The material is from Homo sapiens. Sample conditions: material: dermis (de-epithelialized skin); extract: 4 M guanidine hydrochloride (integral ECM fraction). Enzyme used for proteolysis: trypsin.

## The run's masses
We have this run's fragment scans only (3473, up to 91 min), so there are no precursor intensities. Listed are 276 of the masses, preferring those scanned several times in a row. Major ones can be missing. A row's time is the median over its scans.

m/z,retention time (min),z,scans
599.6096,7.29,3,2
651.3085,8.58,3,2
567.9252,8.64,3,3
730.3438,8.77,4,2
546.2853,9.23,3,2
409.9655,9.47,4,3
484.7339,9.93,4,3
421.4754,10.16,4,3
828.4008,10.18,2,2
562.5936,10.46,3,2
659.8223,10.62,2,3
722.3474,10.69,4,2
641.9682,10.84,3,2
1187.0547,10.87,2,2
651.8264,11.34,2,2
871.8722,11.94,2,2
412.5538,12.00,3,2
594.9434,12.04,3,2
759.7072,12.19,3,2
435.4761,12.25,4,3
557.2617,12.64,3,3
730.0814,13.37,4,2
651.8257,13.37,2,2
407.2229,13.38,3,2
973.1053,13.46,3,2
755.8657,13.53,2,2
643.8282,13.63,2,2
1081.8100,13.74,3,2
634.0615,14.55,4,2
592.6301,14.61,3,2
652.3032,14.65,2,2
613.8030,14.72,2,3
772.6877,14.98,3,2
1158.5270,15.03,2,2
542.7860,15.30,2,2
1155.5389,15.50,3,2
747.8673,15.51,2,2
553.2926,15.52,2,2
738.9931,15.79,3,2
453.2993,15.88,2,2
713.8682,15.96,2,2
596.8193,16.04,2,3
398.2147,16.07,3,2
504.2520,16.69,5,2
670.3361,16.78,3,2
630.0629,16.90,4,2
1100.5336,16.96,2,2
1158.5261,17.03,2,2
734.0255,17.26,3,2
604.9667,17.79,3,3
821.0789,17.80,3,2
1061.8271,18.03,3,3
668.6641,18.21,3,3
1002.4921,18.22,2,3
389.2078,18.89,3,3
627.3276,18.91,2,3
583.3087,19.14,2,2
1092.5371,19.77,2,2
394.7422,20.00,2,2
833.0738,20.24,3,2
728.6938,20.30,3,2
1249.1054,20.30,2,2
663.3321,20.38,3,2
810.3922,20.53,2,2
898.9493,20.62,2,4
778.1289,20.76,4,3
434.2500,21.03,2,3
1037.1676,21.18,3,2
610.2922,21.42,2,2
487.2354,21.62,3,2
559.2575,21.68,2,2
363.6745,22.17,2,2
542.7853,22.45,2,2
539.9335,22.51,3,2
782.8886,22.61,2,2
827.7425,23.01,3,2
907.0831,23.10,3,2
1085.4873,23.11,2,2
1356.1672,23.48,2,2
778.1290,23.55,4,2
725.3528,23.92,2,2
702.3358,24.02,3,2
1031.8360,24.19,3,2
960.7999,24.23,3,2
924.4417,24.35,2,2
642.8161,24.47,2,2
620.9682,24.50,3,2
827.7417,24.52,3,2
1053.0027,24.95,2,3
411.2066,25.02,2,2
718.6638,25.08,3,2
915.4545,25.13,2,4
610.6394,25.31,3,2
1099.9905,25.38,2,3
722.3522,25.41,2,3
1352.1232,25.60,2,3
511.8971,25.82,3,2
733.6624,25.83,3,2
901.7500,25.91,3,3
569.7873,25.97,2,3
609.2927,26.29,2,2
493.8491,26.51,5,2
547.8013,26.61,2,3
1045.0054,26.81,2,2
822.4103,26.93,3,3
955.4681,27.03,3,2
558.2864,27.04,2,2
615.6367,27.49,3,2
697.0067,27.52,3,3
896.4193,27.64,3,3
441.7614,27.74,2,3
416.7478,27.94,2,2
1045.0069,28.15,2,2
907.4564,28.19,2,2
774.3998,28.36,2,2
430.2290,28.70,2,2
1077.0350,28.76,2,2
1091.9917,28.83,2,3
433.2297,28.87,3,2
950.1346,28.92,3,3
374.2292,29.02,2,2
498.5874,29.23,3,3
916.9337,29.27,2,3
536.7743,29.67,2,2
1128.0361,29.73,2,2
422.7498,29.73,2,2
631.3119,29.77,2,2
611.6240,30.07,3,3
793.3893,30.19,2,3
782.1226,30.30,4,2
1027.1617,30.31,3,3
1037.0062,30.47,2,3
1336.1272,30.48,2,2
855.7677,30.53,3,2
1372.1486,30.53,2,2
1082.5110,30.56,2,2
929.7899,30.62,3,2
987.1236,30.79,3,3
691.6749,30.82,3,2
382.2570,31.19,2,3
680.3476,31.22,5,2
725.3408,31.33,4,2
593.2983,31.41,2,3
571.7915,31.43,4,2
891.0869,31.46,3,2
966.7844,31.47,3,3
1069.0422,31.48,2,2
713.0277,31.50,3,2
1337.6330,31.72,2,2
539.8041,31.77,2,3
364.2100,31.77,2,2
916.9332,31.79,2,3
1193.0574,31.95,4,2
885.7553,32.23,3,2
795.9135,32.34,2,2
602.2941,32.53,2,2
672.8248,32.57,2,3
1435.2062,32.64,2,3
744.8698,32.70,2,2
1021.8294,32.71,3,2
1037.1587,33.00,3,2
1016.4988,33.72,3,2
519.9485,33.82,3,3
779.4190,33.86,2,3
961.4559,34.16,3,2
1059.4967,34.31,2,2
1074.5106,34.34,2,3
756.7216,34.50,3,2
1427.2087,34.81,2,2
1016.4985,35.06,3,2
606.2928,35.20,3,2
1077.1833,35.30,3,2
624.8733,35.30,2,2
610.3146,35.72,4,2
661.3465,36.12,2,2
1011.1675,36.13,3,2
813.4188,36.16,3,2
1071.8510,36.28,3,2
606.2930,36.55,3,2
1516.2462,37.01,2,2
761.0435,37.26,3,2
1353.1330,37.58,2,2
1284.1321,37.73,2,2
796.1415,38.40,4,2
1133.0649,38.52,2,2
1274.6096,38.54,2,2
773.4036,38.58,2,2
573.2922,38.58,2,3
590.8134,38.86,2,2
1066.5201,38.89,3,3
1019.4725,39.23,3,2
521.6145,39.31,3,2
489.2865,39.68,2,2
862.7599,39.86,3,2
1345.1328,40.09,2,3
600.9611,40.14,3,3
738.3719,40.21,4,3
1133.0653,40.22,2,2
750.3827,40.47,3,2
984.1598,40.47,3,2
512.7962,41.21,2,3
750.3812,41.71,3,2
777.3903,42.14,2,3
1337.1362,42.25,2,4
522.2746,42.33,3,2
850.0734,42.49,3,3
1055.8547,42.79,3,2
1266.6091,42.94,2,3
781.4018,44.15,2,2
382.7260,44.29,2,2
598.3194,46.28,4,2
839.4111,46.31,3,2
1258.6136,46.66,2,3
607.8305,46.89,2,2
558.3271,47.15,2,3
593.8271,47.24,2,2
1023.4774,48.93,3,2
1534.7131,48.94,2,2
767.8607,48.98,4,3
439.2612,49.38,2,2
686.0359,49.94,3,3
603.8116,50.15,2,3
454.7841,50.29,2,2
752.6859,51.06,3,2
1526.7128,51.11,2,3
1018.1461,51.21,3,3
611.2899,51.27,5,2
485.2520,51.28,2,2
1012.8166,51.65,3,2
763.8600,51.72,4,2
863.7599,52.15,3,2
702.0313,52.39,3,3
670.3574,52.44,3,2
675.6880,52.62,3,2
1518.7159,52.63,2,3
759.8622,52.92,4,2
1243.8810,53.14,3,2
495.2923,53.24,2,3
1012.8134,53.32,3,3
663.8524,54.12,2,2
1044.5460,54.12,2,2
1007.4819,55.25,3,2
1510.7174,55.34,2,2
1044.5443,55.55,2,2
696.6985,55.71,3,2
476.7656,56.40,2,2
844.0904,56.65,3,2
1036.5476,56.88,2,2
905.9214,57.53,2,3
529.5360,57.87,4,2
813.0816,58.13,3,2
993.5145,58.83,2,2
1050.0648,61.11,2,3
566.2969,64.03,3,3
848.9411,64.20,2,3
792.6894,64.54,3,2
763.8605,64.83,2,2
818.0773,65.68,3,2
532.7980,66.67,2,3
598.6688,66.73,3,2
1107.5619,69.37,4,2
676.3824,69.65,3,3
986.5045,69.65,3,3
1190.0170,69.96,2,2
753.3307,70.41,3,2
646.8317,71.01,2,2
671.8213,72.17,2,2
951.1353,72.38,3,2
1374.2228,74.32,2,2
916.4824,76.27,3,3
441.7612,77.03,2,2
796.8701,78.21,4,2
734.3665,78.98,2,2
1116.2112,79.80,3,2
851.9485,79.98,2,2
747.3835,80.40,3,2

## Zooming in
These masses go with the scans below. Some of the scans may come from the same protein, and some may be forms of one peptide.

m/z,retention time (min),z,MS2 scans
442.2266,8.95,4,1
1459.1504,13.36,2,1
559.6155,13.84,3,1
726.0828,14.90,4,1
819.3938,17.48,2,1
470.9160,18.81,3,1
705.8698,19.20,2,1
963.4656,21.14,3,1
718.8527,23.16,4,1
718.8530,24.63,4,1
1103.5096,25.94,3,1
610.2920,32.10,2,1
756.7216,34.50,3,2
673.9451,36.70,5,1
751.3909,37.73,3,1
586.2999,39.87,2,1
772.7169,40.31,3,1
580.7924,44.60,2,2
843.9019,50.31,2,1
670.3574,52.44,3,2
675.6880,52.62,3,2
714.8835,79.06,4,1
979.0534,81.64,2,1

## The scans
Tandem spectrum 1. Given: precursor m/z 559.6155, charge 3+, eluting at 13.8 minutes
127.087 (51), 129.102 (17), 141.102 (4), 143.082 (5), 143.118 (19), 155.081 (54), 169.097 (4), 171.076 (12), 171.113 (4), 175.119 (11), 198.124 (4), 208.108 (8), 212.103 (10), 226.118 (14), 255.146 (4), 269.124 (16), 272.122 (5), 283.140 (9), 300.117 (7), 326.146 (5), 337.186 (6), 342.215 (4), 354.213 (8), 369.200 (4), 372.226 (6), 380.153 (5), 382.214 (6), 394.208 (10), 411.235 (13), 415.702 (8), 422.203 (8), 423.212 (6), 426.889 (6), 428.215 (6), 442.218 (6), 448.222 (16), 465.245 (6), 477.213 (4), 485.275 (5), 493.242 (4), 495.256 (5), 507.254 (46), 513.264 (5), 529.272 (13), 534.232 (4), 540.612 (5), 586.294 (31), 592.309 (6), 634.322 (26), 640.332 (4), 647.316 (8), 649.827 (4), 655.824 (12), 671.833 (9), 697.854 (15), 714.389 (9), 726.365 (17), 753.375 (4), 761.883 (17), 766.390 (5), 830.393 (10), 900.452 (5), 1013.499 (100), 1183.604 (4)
Best candidate: GPAGPNGIP(+15.99)GEKGPAGER
Match probability: 90%
What each peak is: {"a2": 127.087, "internal-PA-CO": 141.102, "internal-P(+15.99)G-CO": 143.082, "internal-GI-CO": 143.118, "b2": 155.081, "internal-PA": 169.097, "internal-P(+15.99)G": 171.076, "internal-GI": 171.113, "y1": 175.119, "a3": 198.124, "b3-H2O": 208.108, "internal-PN": 212.103, "b3": 226.118, "a4": 255.146, "internal-GPN": 269.124, "b4": 283.140, "internal-P(+15.99)GE": 300.117, "internal-GPNG": 326.146, "internal-KGPA": 354.213, "internal-P(+15.99)GEK": 428.215, "y9-NH3^2": 442.218, "b6-NH3": 477.213, "internal-PNGIP(+15.99)": 495.256, "y10^2": 507.254, "y5": 529.272, "b7-NH3": 534.232, "y17^3": 540.612, "y6": 586.294, "y12^2": 592.309, "b8-NH3": 647.316, "b15-H2O^2": 649.827, "y14^2": 697.854, "y7": 714.389, "y15^2": 726.365, "y16-NH3^2": 753.375, "y16^2": 761.883, "y9": 900.452, "y10": 1013.499, "y12": 1183.604}

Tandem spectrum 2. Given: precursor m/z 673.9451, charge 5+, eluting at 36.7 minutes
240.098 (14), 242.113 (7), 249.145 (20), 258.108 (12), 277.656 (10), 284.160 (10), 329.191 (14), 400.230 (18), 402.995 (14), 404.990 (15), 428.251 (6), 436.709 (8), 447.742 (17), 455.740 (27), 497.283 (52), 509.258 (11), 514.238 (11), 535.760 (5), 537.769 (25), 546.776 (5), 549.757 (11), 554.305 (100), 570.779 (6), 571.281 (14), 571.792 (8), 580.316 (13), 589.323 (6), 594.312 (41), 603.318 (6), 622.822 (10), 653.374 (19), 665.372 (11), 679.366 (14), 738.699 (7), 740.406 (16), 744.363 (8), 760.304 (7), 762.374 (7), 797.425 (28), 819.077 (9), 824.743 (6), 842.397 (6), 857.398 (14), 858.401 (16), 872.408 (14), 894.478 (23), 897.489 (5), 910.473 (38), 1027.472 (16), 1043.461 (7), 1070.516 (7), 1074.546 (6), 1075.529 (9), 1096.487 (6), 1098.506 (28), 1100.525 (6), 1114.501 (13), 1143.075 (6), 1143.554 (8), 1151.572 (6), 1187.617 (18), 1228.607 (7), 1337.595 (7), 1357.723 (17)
Best candidate: GLP(+15.99)GLKGHNGLQGLPGIAGHHGDQGAP(+15.99)GSVGPAGPR
Match probability: 25%
Runners-up: GLPGLKGHNGLQGLP(+15.99)GIAGHHGDQGAP(+15.99)GSVGPAGPR (10%); something unlisted (65%)
What each peak is, assuming the first: {"internal-P(+15.99)GS-H2O": 240.098, "internal-GAP(+15.99)": 242.113, "y5^2": 249.145, "internal-P(+15.99)GS": 258.108, "y6^2": 277.656, "b3": 284.160, "y3": 329.191, "y4": 400.230, "y10^2": 455.740, "y5": 497.283, "y6": 554.305, "y7": 653.374, "y8": 740.406, "y9": 797.425, "y10": 910.473}

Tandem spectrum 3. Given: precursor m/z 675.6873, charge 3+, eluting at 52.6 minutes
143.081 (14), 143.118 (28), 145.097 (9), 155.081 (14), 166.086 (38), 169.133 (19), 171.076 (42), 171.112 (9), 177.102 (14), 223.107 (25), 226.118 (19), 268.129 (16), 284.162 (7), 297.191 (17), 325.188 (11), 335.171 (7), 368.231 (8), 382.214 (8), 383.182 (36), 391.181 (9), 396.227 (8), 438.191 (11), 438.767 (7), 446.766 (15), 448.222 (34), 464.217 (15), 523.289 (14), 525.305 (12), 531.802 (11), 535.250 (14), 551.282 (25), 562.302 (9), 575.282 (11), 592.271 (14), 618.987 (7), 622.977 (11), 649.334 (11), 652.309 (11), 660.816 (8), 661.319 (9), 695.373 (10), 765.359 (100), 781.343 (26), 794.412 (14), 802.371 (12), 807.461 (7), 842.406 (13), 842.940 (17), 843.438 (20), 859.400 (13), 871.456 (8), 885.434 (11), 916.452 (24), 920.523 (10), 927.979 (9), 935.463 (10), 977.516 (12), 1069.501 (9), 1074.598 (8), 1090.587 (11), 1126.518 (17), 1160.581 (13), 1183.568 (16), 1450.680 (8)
Best candidate: GLP(+15.99)GPP(+15.99)GIKGP(+15.99)AGIP(+15.99)GFP(+15.99)GMK
Match probability: 60%
Runners-up: GLP(+15.99)GP(+15.99)P(+15.99)GIKGPAGIP(+15.99)GFP(+15.99)GMK (15%); something unlisted (25%)
What each peak is, assuming the first: {"a2": 143.118, "b2": 171.112, "internal-P(+15.99)GP": 268.129, "b3": 284.162, "y3": 335.171, "y7^2": 383.182, "y4": 448.222, "a6": 523.289, "b6": 551.282, "y19^3": 618.987, "y6": 652.309, "y7": 765.359, "y16^2": 794.412, "y17^2": 842.940, "y17^2 iso1": 843.438, "y18^2": 871.456, "y19^2": 927.979, "y9": 935.463, "b12": 1090.587}

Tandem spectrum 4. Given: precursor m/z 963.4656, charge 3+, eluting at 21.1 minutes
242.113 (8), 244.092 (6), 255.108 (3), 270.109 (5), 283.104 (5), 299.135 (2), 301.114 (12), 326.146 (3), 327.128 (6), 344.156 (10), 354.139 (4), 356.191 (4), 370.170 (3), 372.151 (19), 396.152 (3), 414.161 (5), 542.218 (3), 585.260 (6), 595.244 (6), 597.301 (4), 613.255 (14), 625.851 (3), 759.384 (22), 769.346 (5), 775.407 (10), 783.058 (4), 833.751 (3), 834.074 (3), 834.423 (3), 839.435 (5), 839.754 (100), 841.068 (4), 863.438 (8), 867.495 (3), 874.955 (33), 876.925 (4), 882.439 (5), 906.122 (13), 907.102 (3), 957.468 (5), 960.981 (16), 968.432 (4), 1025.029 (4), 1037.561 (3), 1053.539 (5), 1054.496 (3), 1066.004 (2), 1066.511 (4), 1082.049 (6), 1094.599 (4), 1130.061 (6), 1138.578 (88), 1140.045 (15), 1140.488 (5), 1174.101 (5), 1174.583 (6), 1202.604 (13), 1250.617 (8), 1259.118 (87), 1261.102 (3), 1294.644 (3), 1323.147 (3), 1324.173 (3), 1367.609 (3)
Best candidate: GDAGAP(+15.99)GAP(+15.99)GGKGDAGAP(+15.99)GERGPP(+15.99)GLAGAP(+15.99)GLR
Match probability: 65%
Runners-up: something unlisted (35%)
What each peak is: {"internal-GAP(+15.99)": 242.113, "b3": 244.092, "b4-H2O": 283.104, "internal-GAP(+15.99)G": 299.135, "b4": 301.114, "a5": 344.156, "b5-H2O": 354.139, "internal-P(+15.99)GGK": 356.191, "b5": 372.151, "b7": 542.218, "a8": 585.260, "b8-H2O": 595.244, "b8": 613.255, "y13^2": 625.851, "y16^2": 775.407, "y18^2": 839.435, "y19^2": 874.955, "y30^3": 882.439, "y31^3": 906.122, "prec-H2O^3": 957.468, "y21^2": 960.981, "b12": 968.432, "y22^2": 1025.029, "y11": 1037.561, "y23^2": 1053.539, "y24^2": 1082.049, "y12": 1094.599, "y25-NH3^2": 1130.061, "y25^2": 1138.578, "b14": 1140.488, "y26^2": 1174.101, "y27^2": 1202.604, "y28-NH3^2": 1250.617, "y28^2": 1259.118, "y29^2": 1294.644, "y30^2": 1323.147}

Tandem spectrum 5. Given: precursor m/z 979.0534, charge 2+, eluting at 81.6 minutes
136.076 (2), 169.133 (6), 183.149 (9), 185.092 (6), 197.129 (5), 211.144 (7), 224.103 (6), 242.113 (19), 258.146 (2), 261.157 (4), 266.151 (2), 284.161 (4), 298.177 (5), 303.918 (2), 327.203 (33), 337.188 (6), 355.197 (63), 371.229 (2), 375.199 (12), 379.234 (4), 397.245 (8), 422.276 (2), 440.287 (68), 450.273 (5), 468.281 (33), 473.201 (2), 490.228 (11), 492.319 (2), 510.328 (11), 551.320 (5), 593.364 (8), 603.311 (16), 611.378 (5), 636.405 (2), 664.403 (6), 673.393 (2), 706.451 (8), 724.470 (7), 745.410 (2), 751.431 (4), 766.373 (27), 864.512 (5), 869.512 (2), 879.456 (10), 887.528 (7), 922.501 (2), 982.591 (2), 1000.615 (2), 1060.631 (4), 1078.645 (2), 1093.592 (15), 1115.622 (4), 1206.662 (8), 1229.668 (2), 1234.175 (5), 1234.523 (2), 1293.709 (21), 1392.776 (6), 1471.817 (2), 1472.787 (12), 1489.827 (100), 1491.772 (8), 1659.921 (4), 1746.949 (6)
Best candidate: LPSGLPVSLLTLYLDNNK
Match probability: 99%
What each peak is: {"Y immonium": 136.076, "internal-PV-CO": 169.133, "a2": 183.149, "internal-PS": 185.092, "internal-PV": 197.129, "b2": 211.144, "internal-PSG-H2O": 224.103, "internal-PSG": 242.113, "internal-SGL": 258.146, "y2": 261.157, "internal-PVS-H2O": 266.151, "internal-PVS": 284.161, "b3": 298.177, "a4": 327.203, "b4-H2O": 337.188, "b4": 355.197, "y3": 375.199, "internal-LPVS": 397.245, "a5": 440.287, "b5-H2O": 450.273, "b5": 468.281, "y4-NH3": 473.201, "y4": 490.228, "internal-PVSLL": 510.328, "internal-PSGLPV": 551.320, "y5": 603.311, "internal-PVSLLT": 611.378, "a7": 636.405, "b7": 664.403, "y13^2": 745.410, "b8": 751.431, "y6": 766.373, "b9": 864.512, "y7": 879.456, "y17^2": 922.501, "b11-H2O": 1060.631, "b11": 1078.645, "y9": 1093.592, "y10": 1206.662, "y11": 1293.709, "y12": 1392.776, "y13-H2O": 1471.817, "y13-NH3": 1472.787, "y13": 1489.827, "y15": 1659.921, "y16": 1746.949}

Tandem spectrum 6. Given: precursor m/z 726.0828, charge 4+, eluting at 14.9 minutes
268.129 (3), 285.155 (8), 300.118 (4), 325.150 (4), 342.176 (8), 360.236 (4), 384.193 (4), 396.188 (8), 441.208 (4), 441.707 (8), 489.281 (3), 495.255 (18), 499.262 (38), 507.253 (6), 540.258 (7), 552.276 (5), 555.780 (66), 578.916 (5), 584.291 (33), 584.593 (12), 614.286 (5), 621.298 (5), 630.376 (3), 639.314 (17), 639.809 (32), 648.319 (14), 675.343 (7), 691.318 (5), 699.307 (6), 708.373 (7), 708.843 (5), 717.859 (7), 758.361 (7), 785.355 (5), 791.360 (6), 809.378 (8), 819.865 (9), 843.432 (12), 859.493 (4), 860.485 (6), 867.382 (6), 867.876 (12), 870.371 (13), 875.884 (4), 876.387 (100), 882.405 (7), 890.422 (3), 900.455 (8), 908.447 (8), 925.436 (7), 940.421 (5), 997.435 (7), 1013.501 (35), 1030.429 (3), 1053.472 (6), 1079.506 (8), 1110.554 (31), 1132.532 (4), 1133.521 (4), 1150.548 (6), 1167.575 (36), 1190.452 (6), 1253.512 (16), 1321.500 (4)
Best candidate: GPP(+15.99)GAVGSP(+15.99)GVNGAP(+15.99)GEAGRDGNPGNDGPP(+15.99)GR
Match probability: 65%
Runners-up: something unlisted (35%)
What each peak is: {"b3": 268.129, "internal-GAVG": 285.155, "internal-P(+15.99)GE": 300.118, "b4": 325.150, "internal-VNGA": 342.176, "b5": 396.188, "internal-P(+15.99)GVNG": 441.208, "y9^2": 441.707, "b6": 495.255, "y5": 499.262, "b7": 552.276, "y18^3": 584.593, "y6": 614.286, "b8-H2O": 621.298, "b8": 639.314, "y14^2": 691.318, "y8": 785.355, "y16^2": 791.360, "b10": 809.378, "y17^2": 819.865, "y18-H2O^2": 867.382, "y18-NH3^2": 867.876, "y18^2": 876.387, "y9": 882.405, "b11": 908.447, "y20^2": 940.421, "y21^2": 997.435, "y11": 1053.472, "b13": 1079.506, "b14-H2O": 1132.532, "b14-NH3": 1133.521, "b14": 1150.548}

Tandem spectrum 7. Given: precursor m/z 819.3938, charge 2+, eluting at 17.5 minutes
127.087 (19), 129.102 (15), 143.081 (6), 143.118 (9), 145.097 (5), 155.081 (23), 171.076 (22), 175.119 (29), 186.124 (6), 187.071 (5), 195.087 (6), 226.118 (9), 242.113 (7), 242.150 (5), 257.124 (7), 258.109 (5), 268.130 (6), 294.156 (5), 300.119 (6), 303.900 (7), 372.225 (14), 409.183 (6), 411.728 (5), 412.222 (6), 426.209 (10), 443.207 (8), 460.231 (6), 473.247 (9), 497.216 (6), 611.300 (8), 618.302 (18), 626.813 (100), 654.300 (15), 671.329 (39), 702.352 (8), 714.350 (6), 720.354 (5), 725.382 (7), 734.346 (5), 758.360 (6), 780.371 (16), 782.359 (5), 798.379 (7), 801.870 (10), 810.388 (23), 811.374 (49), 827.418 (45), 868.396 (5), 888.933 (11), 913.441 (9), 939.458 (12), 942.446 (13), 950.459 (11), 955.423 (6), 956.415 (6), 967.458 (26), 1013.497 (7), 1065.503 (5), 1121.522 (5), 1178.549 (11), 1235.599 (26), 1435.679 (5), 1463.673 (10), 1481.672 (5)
Best candidate: GAAGEPGRDGVPGGPGMR
Match probability: 99%
What each peak is: {"internal-PG-CO": 127.087, "internal-AA": 143.081, "internal-PG": 155.081, "y1": 175.119, "internal-GE": 187.071, "b4": 257.124, "internal-AGE": 258.109, "internal-PGRD": 426.209, "y4-NH3": 443.207, "y4": 460.231, "internal-PGGPGM": 497.216, "y13-NH3^2": 618.302, "y13^2": 626.813, "y7-NH3": 654.300, "y7": 671.329, "prec-H2O^2": 810.388, "b9": 811.374, "y9": 827.418, "b10": 868.396, "a11": 939.458, "y10": 942.446, "b11": 967.458, "b13": 1121.522, "b14": 1178.549, "y13-NH3": 1235.599, "a17": 1435.679, "b17": 1463.673}

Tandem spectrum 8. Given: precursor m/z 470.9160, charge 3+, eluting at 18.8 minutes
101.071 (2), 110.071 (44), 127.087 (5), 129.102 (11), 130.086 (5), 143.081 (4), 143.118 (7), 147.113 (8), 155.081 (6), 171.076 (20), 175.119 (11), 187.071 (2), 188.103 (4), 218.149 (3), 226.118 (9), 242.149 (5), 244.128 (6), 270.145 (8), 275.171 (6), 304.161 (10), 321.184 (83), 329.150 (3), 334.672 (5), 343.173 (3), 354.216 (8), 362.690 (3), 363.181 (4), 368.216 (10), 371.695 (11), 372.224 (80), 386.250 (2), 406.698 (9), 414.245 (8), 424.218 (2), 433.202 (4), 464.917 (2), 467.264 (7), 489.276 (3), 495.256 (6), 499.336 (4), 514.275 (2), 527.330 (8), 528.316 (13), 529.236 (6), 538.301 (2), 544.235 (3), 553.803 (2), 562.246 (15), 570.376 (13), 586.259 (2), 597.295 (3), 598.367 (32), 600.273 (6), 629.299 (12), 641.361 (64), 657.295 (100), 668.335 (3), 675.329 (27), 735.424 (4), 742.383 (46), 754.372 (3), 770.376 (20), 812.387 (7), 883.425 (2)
Best candidate: GERGEAGIP(+15.99)GVPGAK
Match probability: 90%
What each peak is: {"internal-PG-CO": 127.087, "y1-H2O": 129.102, "y1-NH3": 130.086, "internal-P(+15.99)G-CO": 143.081, "y1": 147.113, "internal-PG": 155.081, "internal-P(+15.99)G": 171.076, "b2": 187.071, "y2": 218.149, "internal-PGA": 226.118, "internal-AGI": 242.149, "internal-P(+15.99)GV": 270.145, "y3": 275.171, "y7^2": 321.184, "b7^2": 329.150, "b3": 343.173, "y4-H2O": 354.216, "y4": 372.224, "internal-P(+15.99)GVPG": 424.218, "prec-H2O^3": 464.917, "internal-P(+15.99)GVPGA": 495.256, "y6": 528.316, "b5": 529.236, "b13^2": 597.295, "b6": 600.273, "a7": 629.299, "y7": 641.361, "b7": 657.295, "a8": 742.383, "b8": 770.376, "b9": 883.425}

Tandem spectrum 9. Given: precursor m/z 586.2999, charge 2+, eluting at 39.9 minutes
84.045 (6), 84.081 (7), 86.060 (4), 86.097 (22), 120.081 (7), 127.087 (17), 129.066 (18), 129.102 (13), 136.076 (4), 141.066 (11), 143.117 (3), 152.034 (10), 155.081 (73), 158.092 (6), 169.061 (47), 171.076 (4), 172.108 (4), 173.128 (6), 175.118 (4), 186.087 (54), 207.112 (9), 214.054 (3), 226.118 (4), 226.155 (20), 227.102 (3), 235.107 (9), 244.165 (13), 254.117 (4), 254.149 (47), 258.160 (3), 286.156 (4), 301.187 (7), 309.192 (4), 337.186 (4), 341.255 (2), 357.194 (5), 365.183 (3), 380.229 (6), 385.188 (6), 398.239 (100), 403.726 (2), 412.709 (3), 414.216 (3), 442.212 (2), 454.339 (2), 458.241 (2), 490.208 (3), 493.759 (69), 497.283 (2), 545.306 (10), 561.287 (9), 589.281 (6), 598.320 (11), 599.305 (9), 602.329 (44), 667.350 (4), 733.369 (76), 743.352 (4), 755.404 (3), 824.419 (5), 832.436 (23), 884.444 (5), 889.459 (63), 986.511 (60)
Best candidate: GQPGVMGFPGPK
Match probability: 99%
What each peak is: {"Q-NH3 immonium": 84.045, "K-NH3 immonium": 84.081, "F immonium": 120.081, "internal-PG-CO": 127.087, "y1-H2O": 129.102, "internal-PG": 155.081, "a2": 158.092, "b2-NH3": 169.061, "b2": 186.087, "internal-QP": 226.118, "y2-H2O": 226.155, "y2": 244.165, "internal-PGV": 254.149, "y3": 301.187, "y4-H2O": 380.229, "internal-PGVM": 385.188, "y4": 398.239, "internal-PGVMG": 442.212, "y10^2": 493.759, "y5": 545.306, "internal-PGVMGF": 589.281, "y6": 602.329, "y7": 733.369, "y8": 832.436, "y9": 889.459, "y10": 986.511}

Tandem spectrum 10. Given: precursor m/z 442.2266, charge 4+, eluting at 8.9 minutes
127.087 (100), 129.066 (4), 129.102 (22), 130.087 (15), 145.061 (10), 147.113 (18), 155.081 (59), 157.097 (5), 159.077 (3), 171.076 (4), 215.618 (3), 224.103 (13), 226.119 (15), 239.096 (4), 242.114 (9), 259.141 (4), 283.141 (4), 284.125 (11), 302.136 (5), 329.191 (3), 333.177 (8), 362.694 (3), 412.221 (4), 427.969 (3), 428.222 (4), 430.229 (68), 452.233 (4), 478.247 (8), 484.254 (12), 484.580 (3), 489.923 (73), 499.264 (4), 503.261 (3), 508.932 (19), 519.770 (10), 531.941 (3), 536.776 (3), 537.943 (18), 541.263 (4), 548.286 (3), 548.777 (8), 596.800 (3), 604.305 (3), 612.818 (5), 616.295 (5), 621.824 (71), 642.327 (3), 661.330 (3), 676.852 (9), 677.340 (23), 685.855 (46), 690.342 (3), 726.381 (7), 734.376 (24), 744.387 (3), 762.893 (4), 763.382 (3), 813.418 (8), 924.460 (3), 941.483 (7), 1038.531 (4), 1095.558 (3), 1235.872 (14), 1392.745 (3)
Best candidate: GPSGPQGIRGDKGEPGEK
Match probability: 99%
What each peak is: {"a2": 127.087, "y1-H2O": 129.102, "y1-NH3": 130.087, "internal-SG": 145.061, "y1": 147.113, "b2": 155.081, "y4^2": 215.618, "b3-H2O": 224.103, "internal-PQ": 226.119, "b3": 242.114, "internal-GPQ": 283.141, "internal-GEP": 284.125, "y3": 333.177, "y4-H2O": 412.221, "y17^4": 427.969, "y17^4 iso1": 428.222, "y4": 430.229, "y14^3": 489.923, "y15^3": 508.932, "y10^2": 536.776, "y16^3": 537.943, "y5-H2O": 541.263, "b13^2": 604.305, "y12-H2O^2": 612.818, "y6": 616.295, "y12^2": 621.824, "y13-H2O^2": 676.852, "y13-NH3^2": 677.340, "y13^2": 685.855, "y7-H2O": 726.381, "y14^2": 734.376, "y7": 744.387, "y15^2": 762.893}

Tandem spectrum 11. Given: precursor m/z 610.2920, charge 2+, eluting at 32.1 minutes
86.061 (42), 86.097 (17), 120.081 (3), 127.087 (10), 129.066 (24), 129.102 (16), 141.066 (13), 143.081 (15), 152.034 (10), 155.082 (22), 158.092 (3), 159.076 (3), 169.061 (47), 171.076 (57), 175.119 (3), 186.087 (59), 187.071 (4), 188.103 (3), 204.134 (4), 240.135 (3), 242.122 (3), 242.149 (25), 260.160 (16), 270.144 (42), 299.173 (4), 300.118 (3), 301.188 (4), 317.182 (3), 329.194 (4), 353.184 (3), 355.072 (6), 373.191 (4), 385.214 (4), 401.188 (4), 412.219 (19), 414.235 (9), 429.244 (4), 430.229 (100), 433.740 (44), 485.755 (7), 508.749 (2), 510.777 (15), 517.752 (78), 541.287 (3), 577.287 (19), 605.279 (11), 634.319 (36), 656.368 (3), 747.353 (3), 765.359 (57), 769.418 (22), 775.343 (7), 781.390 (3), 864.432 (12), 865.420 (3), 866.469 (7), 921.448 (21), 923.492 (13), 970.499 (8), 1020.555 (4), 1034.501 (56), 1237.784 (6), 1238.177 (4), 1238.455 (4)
Against scan 9, the neutral mass is about 47.98 Da heavier. Shared peaks include that scan's b2. Shifted by that mass, divided by the ion's charge: that scan's y10 to 1034.501, y10^2 to 517.752.
Best candidate: GQP(+15.99)GVMGFP(+15.99)GP(+15.99)K
Match probability: 75%
Runners-up: something unlisted (25%)
What each peak is: {"F immonium": 120.081, "y1-H2O": 129.102, "internal-P(+15.99)G-CO": 143.081, "a2": 158.092, "b2-NH3": 169.061, "internal-P(+15.99)G": 171.076, "b2": 186.087, "y2-H2O": 242.149, "y2": 260.160, "internal-P(+15.99)GV": 270.144, "y3-H2O": 299.173, "y3": 317.182, "internal-P(+15.99)GVM": 401.188, "y4-H2O": 412.219, "y4": 430.229, "y10^2": 517.752, "internal-P(+15.99)GVMGF": 605.279, "y6": 634.319, "y7": 765.359, "y8": 864.432, "y9": 921.448, "y10": 1034.501}

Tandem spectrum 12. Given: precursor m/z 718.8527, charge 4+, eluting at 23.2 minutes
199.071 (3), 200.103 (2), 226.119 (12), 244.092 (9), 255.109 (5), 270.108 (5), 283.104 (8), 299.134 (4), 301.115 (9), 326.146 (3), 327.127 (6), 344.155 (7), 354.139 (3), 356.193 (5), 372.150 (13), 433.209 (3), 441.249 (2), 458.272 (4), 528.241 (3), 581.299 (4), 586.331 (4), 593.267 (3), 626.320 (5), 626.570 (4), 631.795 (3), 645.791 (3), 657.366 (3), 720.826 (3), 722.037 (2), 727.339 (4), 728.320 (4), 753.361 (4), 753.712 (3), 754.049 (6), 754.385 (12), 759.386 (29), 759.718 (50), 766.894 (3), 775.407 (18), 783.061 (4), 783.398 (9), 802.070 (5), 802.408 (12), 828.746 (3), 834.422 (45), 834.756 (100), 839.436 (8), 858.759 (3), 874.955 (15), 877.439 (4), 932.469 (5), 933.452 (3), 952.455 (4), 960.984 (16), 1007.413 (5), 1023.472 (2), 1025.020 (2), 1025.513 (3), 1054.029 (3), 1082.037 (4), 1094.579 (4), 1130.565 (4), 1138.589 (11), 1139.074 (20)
Best candidate: GDAGAP(+15.99)GAPGGKGDAGAP(+15.99)GERGPP(+15.99)GLAGAP(+15.99)GLR
Match probability: 35%
Runners-up: GDAGAPGAP(+15.99)GGKGDAGAP(+15.99)GERGPP(+15.99)GLAGAP(+15.99)GLR (35%); something unlisted (30%)
What each peak is, assuming the first: {"internal-AGA": 200.103, "internal-GAP": 226.119, "b3": 244.092, "b4-H2O": 283.104, "internal-GAP(+15.99)G": 299.134, "b4": 301.115, "a5": 344.155, "b5-H2O": 354.139, "b5": 372.150, "y4-NH3": 441.249, "y4": 458.272, "y6": 586.331, "y7": 657.366, "y25^3": 754.049, "y25^3 iso1": 754.385, "y16-NH3^2": 766.894, "y16^2": 775.407, "y17-NH3^2": 802.408, "y28^3": 834.422, "y28^3 iso1": 834.756, "y18^2": 839.436, "y19^2": 874.955, "y20^2": 932.469, "b12": 952.455, "y21^2": 960.984, "b24^2": 1023.472, "y22^2": 1025.020, "y22^2 iso1": 1025.513, "y24^2": 1082.037, "y25^2": 1130.565}

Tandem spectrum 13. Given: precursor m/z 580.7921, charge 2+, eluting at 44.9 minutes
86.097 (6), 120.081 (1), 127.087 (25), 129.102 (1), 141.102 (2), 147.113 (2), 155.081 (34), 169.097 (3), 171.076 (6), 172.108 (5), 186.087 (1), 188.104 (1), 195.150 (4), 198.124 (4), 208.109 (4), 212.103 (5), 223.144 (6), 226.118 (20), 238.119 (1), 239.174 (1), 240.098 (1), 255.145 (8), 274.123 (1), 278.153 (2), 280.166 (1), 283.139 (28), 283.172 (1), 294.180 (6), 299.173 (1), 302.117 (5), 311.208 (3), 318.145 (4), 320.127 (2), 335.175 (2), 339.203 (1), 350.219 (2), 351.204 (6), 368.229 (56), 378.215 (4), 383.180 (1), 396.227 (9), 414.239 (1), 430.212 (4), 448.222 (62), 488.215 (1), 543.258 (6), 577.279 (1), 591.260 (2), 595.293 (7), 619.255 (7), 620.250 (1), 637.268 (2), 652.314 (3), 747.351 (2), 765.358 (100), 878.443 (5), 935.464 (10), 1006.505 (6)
Best candidate: GPAGIP(+15.99)GFP(+15.99)GMK
Match probability: 90%
What each peak is: {"L/I immonium": 86.097, "F immonium": 120.081, "a2": 127.087, "y1-H2O": 129.102, "internal-PA-CO": 141.102, "y1": 147.113, "b2": 155.081, "internal-PA": 169.097, "internal-P(+15.99)G": 171.076, "a3": 198.124, "b3-H2O": 208.109, "b3": 226.118, "a4": 255.145, "y2": 278.153, "b4": 283.139, "internal-P(+15.99)GM": 302.117, "y3-NH3": 318.145, "y3": 335.175, "internal-PAGI": 339.203, "a5": 368.229, "b5-H2O": 378.215, "y7^2": 383.180, "b5": 396.227, "y4-H2O": 430.212, "y4": 448.222, "internal-P(+15.99)GFP(+15.99)G": 488.215, "y5": 595.293, "internal-P(+15.99)GFP(+15.99)GM": 619.255, "y6": 652.314, "y7": 765.358, "y8": 878.443, "y9": 935.464, "y10": 1006.505}

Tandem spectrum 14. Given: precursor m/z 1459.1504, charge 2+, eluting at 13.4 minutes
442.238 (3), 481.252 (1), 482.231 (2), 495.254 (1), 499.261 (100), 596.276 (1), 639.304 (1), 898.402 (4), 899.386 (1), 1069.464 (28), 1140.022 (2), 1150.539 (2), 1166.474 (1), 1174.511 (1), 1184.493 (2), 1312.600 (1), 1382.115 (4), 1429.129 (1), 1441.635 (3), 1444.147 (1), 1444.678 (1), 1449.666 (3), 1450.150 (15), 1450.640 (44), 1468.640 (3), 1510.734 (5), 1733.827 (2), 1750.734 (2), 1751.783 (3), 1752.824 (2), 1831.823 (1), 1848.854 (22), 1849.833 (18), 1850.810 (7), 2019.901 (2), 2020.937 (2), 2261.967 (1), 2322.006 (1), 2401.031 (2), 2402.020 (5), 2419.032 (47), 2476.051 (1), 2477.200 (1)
Best candidate: GPP(+15.99)GAVGSP(+15.99)GVNGAP(+15.99)GEAGRDGNP(+15.99)GNDGPP(+15.99)GR
Match probability: 35%
Runners-up: something unlisted (65%)
What each peak is: {"y4": 442.238, "y5-NH3": 482.231, "b6": 495.254, "y5": 499.261, "y6-H2O": 596.276, "b8": 639.304, "y9": 898.402, "y11": 1069.464, "y24^2": 1140.022, "b14": 1150.539, "y12-H2O": 1166.474, "y25-H2O^2": 1174.511, "y12": 1184.493, "y30^2": 1382.115, "b17": 1449.666, "prec-H2O^2": 1450.150, "prec-NH3^2": 1450.640, "y15": 1468.640, "b20": 1733.827, "y18-NH3": 1750.734, "b21-NH3": 1831.823, "b21": 1848.854, "b23": 2019.901, "y24-NH3": 2261.967, "b27-H2O": 2401.031, "b27-NH3": 2402.020, "b27": 2419.032, "b28": 2476.051}

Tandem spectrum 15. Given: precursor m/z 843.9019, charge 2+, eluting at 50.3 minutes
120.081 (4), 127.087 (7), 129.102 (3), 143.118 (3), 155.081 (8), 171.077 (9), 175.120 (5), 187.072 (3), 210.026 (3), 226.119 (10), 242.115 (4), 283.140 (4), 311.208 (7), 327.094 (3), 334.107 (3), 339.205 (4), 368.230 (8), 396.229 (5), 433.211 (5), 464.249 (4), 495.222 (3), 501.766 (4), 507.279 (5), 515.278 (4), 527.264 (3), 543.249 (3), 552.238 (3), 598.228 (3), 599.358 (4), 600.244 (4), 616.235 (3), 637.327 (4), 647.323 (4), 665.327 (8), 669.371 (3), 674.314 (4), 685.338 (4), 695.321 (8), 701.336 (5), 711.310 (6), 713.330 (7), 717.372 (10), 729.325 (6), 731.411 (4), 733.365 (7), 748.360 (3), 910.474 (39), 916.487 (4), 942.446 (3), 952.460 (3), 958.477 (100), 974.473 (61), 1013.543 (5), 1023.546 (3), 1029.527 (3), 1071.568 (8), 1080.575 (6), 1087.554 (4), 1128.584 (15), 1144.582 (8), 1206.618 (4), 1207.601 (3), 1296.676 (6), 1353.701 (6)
Best candidate: GEM(+15.99)GPAGIPGAPGLM(+31.99)GAR
Match probability: 40%
Runners-up: something unlisted (60%)
What each peak is: {"y1": 175.120, "b2": 187.072, "internal-GPA": 226.119, "internal-GPAG": 283.140, "b3": 334.107, "internal-PAGI": 339.205, "b6-CH4SO": 495.222, "b7-H2O": 598.228, "b7": 616.235, "b8-CH4SO": 665.327, "b8-H2O": 711.310, "b8": 729.325, "y7": 733.365, "y10": 958.477, "y11": 1071.568, "y12": 1128.584, "y14": 1296.676, "y15": 1353.701}

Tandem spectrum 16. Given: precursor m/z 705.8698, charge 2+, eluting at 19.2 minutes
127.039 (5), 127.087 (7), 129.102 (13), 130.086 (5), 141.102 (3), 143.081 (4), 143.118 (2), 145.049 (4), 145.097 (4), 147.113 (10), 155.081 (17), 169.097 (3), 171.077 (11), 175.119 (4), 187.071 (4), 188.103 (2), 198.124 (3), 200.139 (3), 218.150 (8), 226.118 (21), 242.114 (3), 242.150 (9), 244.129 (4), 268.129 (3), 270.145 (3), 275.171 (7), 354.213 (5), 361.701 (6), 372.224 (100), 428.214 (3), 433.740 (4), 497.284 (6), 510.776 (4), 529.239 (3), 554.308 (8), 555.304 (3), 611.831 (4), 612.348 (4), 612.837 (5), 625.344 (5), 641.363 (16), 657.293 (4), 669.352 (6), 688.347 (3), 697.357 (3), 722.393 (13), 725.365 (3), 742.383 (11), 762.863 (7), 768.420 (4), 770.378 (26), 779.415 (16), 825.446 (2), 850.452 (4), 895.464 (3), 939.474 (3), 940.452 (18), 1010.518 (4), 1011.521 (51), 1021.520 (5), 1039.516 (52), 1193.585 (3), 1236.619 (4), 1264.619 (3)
The same neutral mass as scan 8, in a different charge state and at about the same time. Shared peaks include scan 8's b5, b7, b8, y1, y2, y3, y4 and y7.
Best candidate: GERGEAGIP(+15.99)GVPGAK
Match probability: 75%
Runners-up: something unlisted (25%)
What each peak is: {"internal-PG-CO": 127.087, "y1-H2O": 129.102, "y1-NH3": 130.086, "internal-P(+15.99)G-CO": 143.081, "y1": 147.113, "internal-PG": 155.081, "internal-P(+15.99)G": 171.077, "b2": 187.071, "y2-H2O": 200.139, "y2": 218.150, "internal-PGA": 226.118, "internal-AGI": 242.150, "internal-P(+15.99)GV": 270.145, "y3": 275.171, "y4-H2O": 354.213, "y4": 372.224, "b5": 529.239, "y13^2": 612.837, "y7": 641.363, "b7": 657.293, "prec-NH3^2": 697.357, "a8": 742.383, "b8": 770.378, "b10": 940.452, "a11": 1011.521, "b11": 1039.516, "b13": 1193.585, "b14": 1264.619}

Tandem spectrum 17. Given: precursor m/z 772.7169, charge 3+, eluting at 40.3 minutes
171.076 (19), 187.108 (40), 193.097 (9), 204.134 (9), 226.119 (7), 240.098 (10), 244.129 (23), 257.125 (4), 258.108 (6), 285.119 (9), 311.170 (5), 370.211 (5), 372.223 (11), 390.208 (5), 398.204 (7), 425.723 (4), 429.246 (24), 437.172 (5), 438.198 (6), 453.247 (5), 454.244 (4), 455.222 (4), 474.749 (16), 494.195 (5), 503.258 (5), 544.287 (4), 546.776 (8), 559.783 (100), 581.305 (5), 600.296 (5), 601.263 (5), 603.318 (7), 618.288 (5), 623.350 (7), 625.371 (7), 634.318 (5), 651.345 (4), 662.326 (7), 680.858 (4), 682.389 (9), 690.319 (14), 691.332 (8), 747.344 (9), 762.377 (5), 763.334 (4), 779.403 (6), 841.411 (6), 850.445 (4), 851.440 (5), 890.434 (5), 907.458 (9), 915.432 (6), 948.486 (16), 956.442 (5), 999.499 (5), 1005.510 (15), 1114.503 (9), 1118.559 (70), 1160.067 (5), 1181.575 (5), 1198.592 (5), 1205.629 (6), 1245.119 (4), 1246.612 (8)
Best candidate: unidentified

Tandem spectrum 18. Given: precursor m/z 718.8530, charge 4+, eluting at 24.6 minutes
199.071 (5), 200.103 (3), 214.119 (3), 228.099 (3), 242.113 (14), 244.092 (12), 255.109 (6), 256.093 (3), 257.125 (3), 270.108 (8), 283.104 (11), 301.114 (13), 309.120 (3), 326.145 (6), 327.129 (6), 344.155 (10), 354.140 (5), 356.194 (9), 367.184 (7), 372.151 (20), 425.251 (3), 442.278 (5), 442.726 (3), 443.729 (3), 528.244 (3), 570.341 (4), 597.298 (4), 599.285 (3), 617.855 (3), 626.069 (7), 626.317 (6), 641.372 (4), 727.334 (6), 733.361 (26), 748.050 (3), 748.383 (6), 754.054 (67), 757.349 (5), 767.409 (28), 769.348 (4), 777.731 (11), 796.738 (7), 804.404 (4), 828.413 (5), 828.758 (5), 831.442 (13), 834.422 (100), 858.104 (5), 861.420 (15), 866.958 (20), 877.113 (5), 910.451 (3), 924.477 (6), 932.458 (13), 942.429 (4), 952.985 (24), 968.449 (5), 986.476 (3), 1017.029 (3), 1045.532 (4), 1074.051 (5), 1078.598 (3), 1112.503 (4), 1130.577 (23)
Best candidate: GDAGAP(+15.99)GAP(+15.99)GGKGDAGAP(+15.99)GERGPP(+15.99)GLAGAPGLR
Match probability: 70%
Runners-up: something unlisted (30%)
What each peak is: {"internal-AGA": 200.103, "internal-P(+15.99)GG": 228.099, "internal-GAP(+15.99)": 242.113, "b3": 244.092, "b4-H2O": 283.104, "b4": 301.114, "a5": 344.155, "b5-H2O": 354.140, "internal-P(+15.99)GGK": 356.194, "b5": 372.151, "y4-NH3": 425.251, "y4": 442.278, "internal-P(+15.99)GGKGD": 528.244, "y6": 570.341, "y13^2": 617.855, "y7": 641.372, "y25^3": 754.054, "y16^2": 767.409, "y26^3": 777.731, "y27^3": 796.738, "y18^2": 831.442, "y28^3": 834.422, "y29^3": 858.104, "y19^2": 866.958, "y30^3": 877.113, "y20^2": 924.477, "y21^2": 952.985, "b12": 968.449, "y22^2": 1017.029, "y23^2": 1045.532, "y24^2": 1074.051, "y12": 1078.598, "y25^2": 1130.577}

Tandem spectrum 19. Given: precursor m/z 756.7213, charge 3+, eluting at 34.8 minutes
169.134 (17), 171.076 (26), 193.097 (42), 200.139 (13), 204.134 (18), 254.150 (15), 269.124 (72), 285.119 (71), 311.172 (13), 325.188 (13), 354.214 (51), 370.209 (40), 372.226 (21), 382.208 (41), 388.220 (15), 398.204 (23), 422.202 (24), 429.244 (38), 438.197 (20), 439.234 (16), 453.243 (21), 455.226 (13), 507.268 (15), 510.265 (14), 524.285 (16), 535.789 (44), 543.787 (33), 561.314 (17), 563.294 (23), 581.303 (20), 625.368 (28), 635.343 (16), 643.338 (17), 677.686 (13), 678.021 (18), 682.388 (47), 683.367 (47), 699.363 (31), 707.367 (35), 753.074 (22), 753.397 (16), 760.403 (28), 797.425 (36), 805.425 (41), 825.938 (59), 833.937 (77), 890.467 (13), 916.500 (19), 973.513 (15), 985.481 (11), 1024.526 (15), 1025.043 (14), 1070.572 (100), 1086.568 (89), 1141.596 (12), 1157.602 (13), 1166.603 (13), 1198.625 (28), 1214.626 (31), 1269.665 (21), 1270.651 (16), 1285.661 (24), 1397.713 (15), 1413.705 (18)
Best candidate: GYPGNIGPVGAAGAP(+15.99)GPHGPVGPAGK
Match probability: 45%
Runners-up: GYP(+15.99)GNIGPVGAAGAPGPHGPVGPAGK (25%); something unlisted (30%)
What each peak is, assuming the first: {"a2": 193.097, "y2": 204.134, "internal-GPV": 254.150, "internal-PGN": 269.124, "internal-GPVG": 311.172, "internal-PVGA": 325.188, "y4-H2O": 354.214, "y4": 372.226, "internal-PGNI": 382.208, "y5": 429.244, "internal-PVGAAG": 453.243, "y12^2": 543.787, "y7": 625.368, "y15^2": 643.338, "y8": 682.388, "y17^2": 707.367, "y19^2": 805.425, "y20^2": 833.937, "y21^2": 890.467, "y10": 916.500, "y11": 973.513, "y24^2": 1024.526, "y12": 1086.568, "y13": 1157.602, "y14": 1214.626, "y15": 1285.661}

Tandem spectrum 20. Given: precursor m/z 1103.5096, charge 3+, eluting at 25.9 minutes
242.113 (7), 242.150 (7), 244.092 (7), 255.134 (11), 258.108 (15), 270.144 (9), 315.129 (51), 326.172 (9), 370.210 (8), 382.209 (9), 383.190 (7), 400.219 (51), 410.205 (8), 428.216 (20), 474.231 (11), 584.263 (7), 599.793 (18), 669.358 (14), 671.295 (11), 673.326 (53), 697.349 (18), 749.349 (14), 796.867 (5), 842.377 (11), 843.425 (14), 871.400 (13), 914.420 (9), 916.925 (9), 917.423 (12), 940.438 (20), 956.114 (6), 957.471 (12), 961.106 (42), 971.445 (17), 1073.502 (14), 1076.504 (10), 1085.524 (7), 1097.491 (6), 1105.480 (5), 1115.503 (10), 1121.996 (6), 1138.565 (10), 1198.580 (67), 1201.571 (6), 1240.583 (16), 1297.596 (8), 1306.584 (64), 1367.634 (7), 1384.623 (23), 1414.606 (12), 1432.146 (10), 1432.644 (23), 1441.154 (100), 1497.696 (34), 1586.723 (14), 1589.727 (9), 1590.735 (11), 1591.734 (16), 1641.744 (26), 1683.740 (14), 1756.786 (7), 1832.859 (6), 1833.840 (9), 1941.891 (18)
Best candidate: GEAGIP(+15.99)GVP(+15.99)GAKGEDGKDGSP(+15.99)GEP(+15.99)GANGLP(+15.99)GAAGER
Match probability: 40%
Runners-up: something unlisted (60%)
What each peak is: {"internal-P(+15.99)GA": 242.113, "internal-AGI": 242.150, "b3": 258.108, "internal-P(+15.99)GV": 270.144, "b4": 315.129, "internal-P(+15.99)GAK": 370.210, "internal-P(+15.99)GVP(+15.99)": 383.190, "a5": 400.219, "b5-H2O": 410.205, "b5": 428.216, "y13^2": 599.793, "a8": 669.358, "y7": 673.326, "b8": 697.349, "y16^2": 749.349, "y9": 843.425, "y10-NH3": 940.438, "y10": 957.471, "y21^2": 971.445, "y12": 1085.524, "prec-H2O^3": 1097.491, "y24^2": 1121.996, "y13": 1198.580, "y28-H2O^2": 1297.596, "y28^2": 1306.584, "b15": 1367.634, "y15": 1384.623, "y31-H2O^2": 1432.146, "y31-NH3^2": 1432.644, "y31^2": 1441.154, "y16": 1497.696, "y18": 1641.744, "y19": 1756.786, "y21": 1941.891}

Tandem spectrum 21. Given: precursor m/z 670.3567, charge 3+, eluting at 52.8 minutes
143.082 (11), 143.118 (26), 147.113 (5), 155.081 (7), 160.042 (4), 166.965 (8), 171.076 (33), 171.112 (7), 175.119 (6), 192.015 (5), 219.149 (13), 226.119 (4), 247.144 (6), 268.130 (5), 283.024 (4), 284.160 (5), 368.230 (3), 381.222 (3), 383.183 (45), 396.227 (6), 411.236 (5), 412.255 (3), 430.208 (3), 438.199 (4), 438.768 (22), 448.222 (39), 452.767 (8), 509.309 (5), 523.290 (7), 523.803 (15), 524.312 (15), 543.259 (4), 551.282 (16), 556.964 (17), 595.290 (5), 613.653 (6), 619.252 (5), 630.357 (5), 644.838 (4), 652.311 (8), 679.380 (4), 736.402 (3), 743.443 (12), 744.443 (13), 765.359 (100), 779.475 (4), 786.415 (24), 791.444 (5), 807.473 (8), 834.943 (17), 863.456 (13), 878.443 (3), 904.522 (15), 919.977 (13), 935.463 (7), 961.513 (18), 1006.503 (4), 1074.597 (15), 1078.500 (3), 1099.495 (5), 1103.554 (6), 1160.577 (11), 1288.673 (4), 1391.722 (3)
Relative to scan 13, the neutral mass is about 848.48 Da heavier. Shared peaks include scan 13's y4, y5, y6, y7, y7^2, y8, y9 and y10. Moved by the same mass: scan 13's b3 to 1074.597 (b12 here).
Best candidate: GLP(+15.99)GPP(+15.99)GIKGPAGIP(+15.99)GFP(+15.99)GMK
Match probability: 70%
Runners-up: something unlisted (30%)
What each peak is: {"internal-P(+15.99)G-CO": 143.082, "a2": 143.118, "y1": 147.113, "internal-GP": 155.081, "internal-P(+15.99)G": 171.076, "b2": 171.112, "internal-GPA": 226.119, "internal-P(+15.99)GP": 268.130, "b3": 284.160, "y7^2": 383.183, "internal-P(+15.99)GIK": 412.255, "y4-H2O": 430.208, "internal-P(+15.99)GPP(+15.99)G": 438.199, "y4": 448.222, "internal-PP(+15.99)GIK": 509.309, "a6": 523.290, "b6": 551.282, "y5": 595.290, "y19^3": 613.653, "internal-P(+15.99)GFP(+15.99)GM": 619.252, "y13^2": 644.838, "y6": 652.311, "b15^2": 679.380, "y7": 765.359, "y16^2": 786.415, "y17^2": 834.943, "y18^2": 863.456, "y8": 878.443, "y19^2": 919.977, "y9": 935.463, "y10": 1006.503, "b12": 1074.597, "y11": 1103.554, "y12": 1160.577, "y13": 1288.673}

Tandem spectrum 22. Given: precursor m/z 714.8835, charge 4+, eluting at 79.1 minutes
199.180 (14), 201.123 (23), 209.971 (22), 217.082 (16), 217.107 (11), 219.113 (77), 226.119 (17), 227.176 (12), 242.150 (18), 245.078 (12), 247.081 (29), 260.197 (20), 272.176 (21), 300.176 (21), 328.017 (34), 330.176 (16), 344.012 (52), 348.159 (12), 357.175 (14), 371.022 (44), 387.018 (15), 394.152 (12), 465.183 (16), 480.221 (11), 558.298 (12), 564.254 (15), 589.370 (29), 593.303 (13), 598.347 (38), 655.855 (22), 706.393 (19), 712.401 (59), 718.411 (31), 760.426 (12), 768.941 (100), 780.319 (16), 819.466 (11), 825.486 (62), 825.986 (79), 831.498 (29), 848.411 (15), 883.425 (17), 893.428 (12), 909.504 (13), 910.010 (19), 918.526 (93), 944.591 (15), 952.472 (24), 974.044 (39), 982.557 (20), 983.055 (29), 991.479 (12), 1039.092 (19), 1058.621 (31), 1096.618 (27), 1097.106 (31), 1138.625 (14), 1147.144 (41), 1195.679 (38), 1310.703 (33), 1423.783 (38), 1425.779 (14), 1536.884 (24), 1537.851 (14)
Best candidate: AFENVTDLQWLILDHNLLENSKIK via the M+3 peak
Match probability: 55%
Runners-up: AFEN(+0.98)VTDLQWLILDHNLLENSKIK via the M+2 peak (45%)
What each peak is, assuming the first: {"internal-LI-CO": 199.180, "internal-VT": 201.123, "internal-TD": 217.082, "b2": 219.113, "internal-LI": 227.176, "internal-LQ": 242.150, "y2": 260.197, "internal-NSK": 330.176, "b3": 348.159, "internal-DLQ": 357.175, "internal-LDHN": 480.221, "y5": 589.370, "y10^2": 598.347, "y11^2": 655.855, "y12^2": 712.401, "y6": 718.411, "y13-NH3^2": 760.426, "y13^2": 768.941, "y14^2": 825.486, "y14^2 iso1": 825.986, "y7": 831.498, "y15-H2O^2": 909.504, "y15-NH3^2": 910.010, "y15^2": 918.526, "y8": 944.591, "y16-NH3^2": 974.044, "y16^2": 982.557, "y16^2 iso1": 983.055, "y17^2": 1039.092, "y9": 1058.621, "y18^2": 1096.618, "y19-NH3^2": 1138.625, "y19^2": 1147.144, "y10": 1195.679, "y11": 1310.703, "y12": 1423.783, "y13": 1536.884}

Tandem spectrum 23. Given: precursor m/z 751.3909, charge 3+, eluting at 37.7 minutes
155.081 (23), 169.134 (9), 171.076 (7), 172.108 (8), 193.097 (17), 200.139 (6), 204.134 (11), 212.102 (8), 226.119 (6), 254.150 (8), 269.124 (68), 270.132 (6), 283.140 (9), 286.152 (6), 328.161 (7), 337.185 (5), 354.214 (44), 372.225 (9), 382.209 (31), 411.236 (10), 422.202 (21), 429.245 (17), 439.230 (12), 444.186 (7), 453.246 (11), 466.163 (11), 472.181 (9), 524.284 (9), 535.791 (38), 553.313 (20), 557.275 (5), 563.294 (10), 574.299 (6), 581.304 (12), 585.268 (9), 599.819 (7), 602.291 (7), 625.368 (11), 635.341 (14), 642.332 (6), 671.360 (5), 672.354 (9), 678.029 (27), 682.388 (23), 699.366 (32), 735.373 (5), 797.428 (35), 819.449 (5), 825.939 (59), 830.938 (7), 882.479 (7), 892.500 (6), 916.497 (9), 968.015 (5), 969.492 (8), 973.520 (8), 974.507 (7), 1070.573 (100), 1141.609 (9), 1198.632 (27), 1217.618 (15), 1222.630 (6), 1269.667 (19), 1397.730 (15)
Best candidate: GYPGNIGPVGAAGAPGPHGPVGPAGK
Match probability: 99%
What each peak is: {"internal-PG": 155.081, "a2": 193.097, "y2": 204.134, "internal-GAP": 226.119, "internal-GPV": 254.150, "internal-PGN": 269.124, "internal-GAPG": 283.140, "y4-H2O": 354.214, "y4": 372.225, "internal-PGNI": 382.209, "y5": 429.245, "internal-PGNIG": 439.230, "internal-PVGAAG": 453.246, "b5-NH3": 472.181, "y12^2": 535.791, "a6": 574.299, "b6-NH3": 585.268, "y14^2": 599.819, "b6": 602.291, "y7": 625.368, "y15^2": 635.341, "y24^3": 678.029, "y8": 682.388, "y17^2": 699.366, "y19^2": 797.428, "y9": 819.449, "y20^2": 825.939, "y21^2": 882.479, "y10": 916.497, "y23^2": 968.015, "y11": 973.520, "y12": 1070.573, "y13": 1141.609, "y14": 1198.632, "y15": 1269.667, "y17": 1397.730}

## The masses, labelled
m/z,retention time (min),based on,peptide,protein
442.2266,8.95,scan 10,GPSGPQGIRGDKGEPGEK,COL1A2
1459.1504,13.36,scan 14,GPP(+15.99)GAVGSP(+15.99)GVNGAP(+15.99)GEAGRDGNP(+15.99)GNDGPP(+15.99)GR (only a guess),"COL1A2, if the peptide is right"
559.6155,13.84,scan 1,GPAGPNGIP(+15.99)GEKGPAGER,COL3A1
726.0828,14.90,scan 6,GPP(+15.99)GAVGSP(+15.99)GVNGAP(+15.99)GEAGRDGNPGNDGPP(+15.99)GR (uncertain),"COL1A2, if the peptide is right"
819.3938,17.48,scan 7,GAAGEPGRDGVPGGPGMR,COL3A1
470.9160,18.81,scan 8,GERGEAGIP(+15.99)GVPGAK,COL3A1
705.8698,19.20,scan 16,GERGEAGIP(+15.99)GVPGAK (uncertain),"COL3A1, if the peptide is right"
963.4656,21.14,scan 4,GDAGAP(+15.99)GAP(+15.99)GGKGDAGAP(+15.99)GERGPP(+15.99)GLAGAP(+15.99)GLR (uncertain),"COL3A1, if the peptide is right"
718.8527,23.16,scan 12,GDAGAP(+15.99)GAPGGKGDAGAP(+15.99)GERGPP(+15.99)GLAGAP(+15.99)GLR (only a guess),"COL3A1, if the peptide is right"
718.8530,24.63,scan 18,GDAGAP(+15.99)GAP(+15.99)GGKGDAGAP(+15.99)GERGPP(+15.99)GLAGAPGLR (uncertain),"COL3A1, if the peptide is right"
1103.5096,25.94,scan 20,GEAGIP(+15.99)GVP(+15.99)GAKGEDGKDGSP(+15.99)GEP(+15.99)GANGLP(+15.99)GAAGER (only a guess),"COL3A1, if the peptide is right"
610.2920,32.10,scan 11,GQP(+15.99)GVMGFP(+15.99)GP(+15.99)K (uncertain),"COL3A1 (or a close relative), if the peptide is right"
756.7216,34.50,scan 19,GYPGNIGPVGAAGAP(+15.99)GPHGPVGPAGK (only a guess),"COL1A2, if the peptide is right"
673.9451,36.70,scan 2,GLP(+15.99)GLKGHNGLQGLPGIAGHHGDQGAP(+15.99)GSVGPAGPR (only a guess),"COL1A2, if the peptide is right"
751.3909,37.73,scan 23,GYPGNIGPVGAAGAPGPHGPVGPAGK,COL1A2
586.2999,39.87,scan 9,GQPGVMGFPGPK,COL3A1 (or a close relative)
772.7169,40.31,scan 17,not assigned,-
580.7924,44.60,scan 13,GPAGIP(+15.99)GFP(+15.99)GMK,COL3A1
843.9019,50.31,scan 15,GEM(+15.99)GPAGIPGAPGLM(+31.99)GAR (only a guess),"COL3A1, if the peptide is right"
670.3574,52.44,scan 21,GLP(+15.99)GPP(+15.99)GIKGPAGIP(+15.99)GFP(+15.99)GMK (uncertain),"COL3A1, if the peptide is right"
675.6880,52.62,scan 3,GLP(+15.99)GPP(+15.99)GIKGP(+15.99)AGIP(+15.99)GFP(+15.99)GMK (uncertain),"COL3A1, if the peptide is right"
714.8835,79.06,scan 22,AFENVTDLQWLILDHNLLENSKIK via the M+3 peak (uncertain),LUM
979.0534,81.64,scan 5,LPSGLPVSLLTLYLDNNK,LUM

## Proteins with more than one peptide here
- Scans 1, 7, 8, 9 and 13: 5 peptides of Collagen alpha-1(III) chain (COL3A1, P02461). These scans cover residues 252-263, 447-461, 492-509, 519-536 and 573-584 of its 1466 residues. 1 of the peptides could also come from a close relative. Scans 3, 4, 11, 12, 15, 16, 18, 20 and 21 may belong here too.
- Scans 5 and 22: 2 peptides of Lumican (LUM, P51884). These scans cover residues 85-108 and 199-216 of its 338 residues.
- Scans 10 and 23: 2 peptides of Collagen alpha-2(I) chain (COL1A2, P08123). These scans cover residues 949-974 and 997-1014 of its 1366 residues. Scans 2, 6, 14 and 19 may belong here too.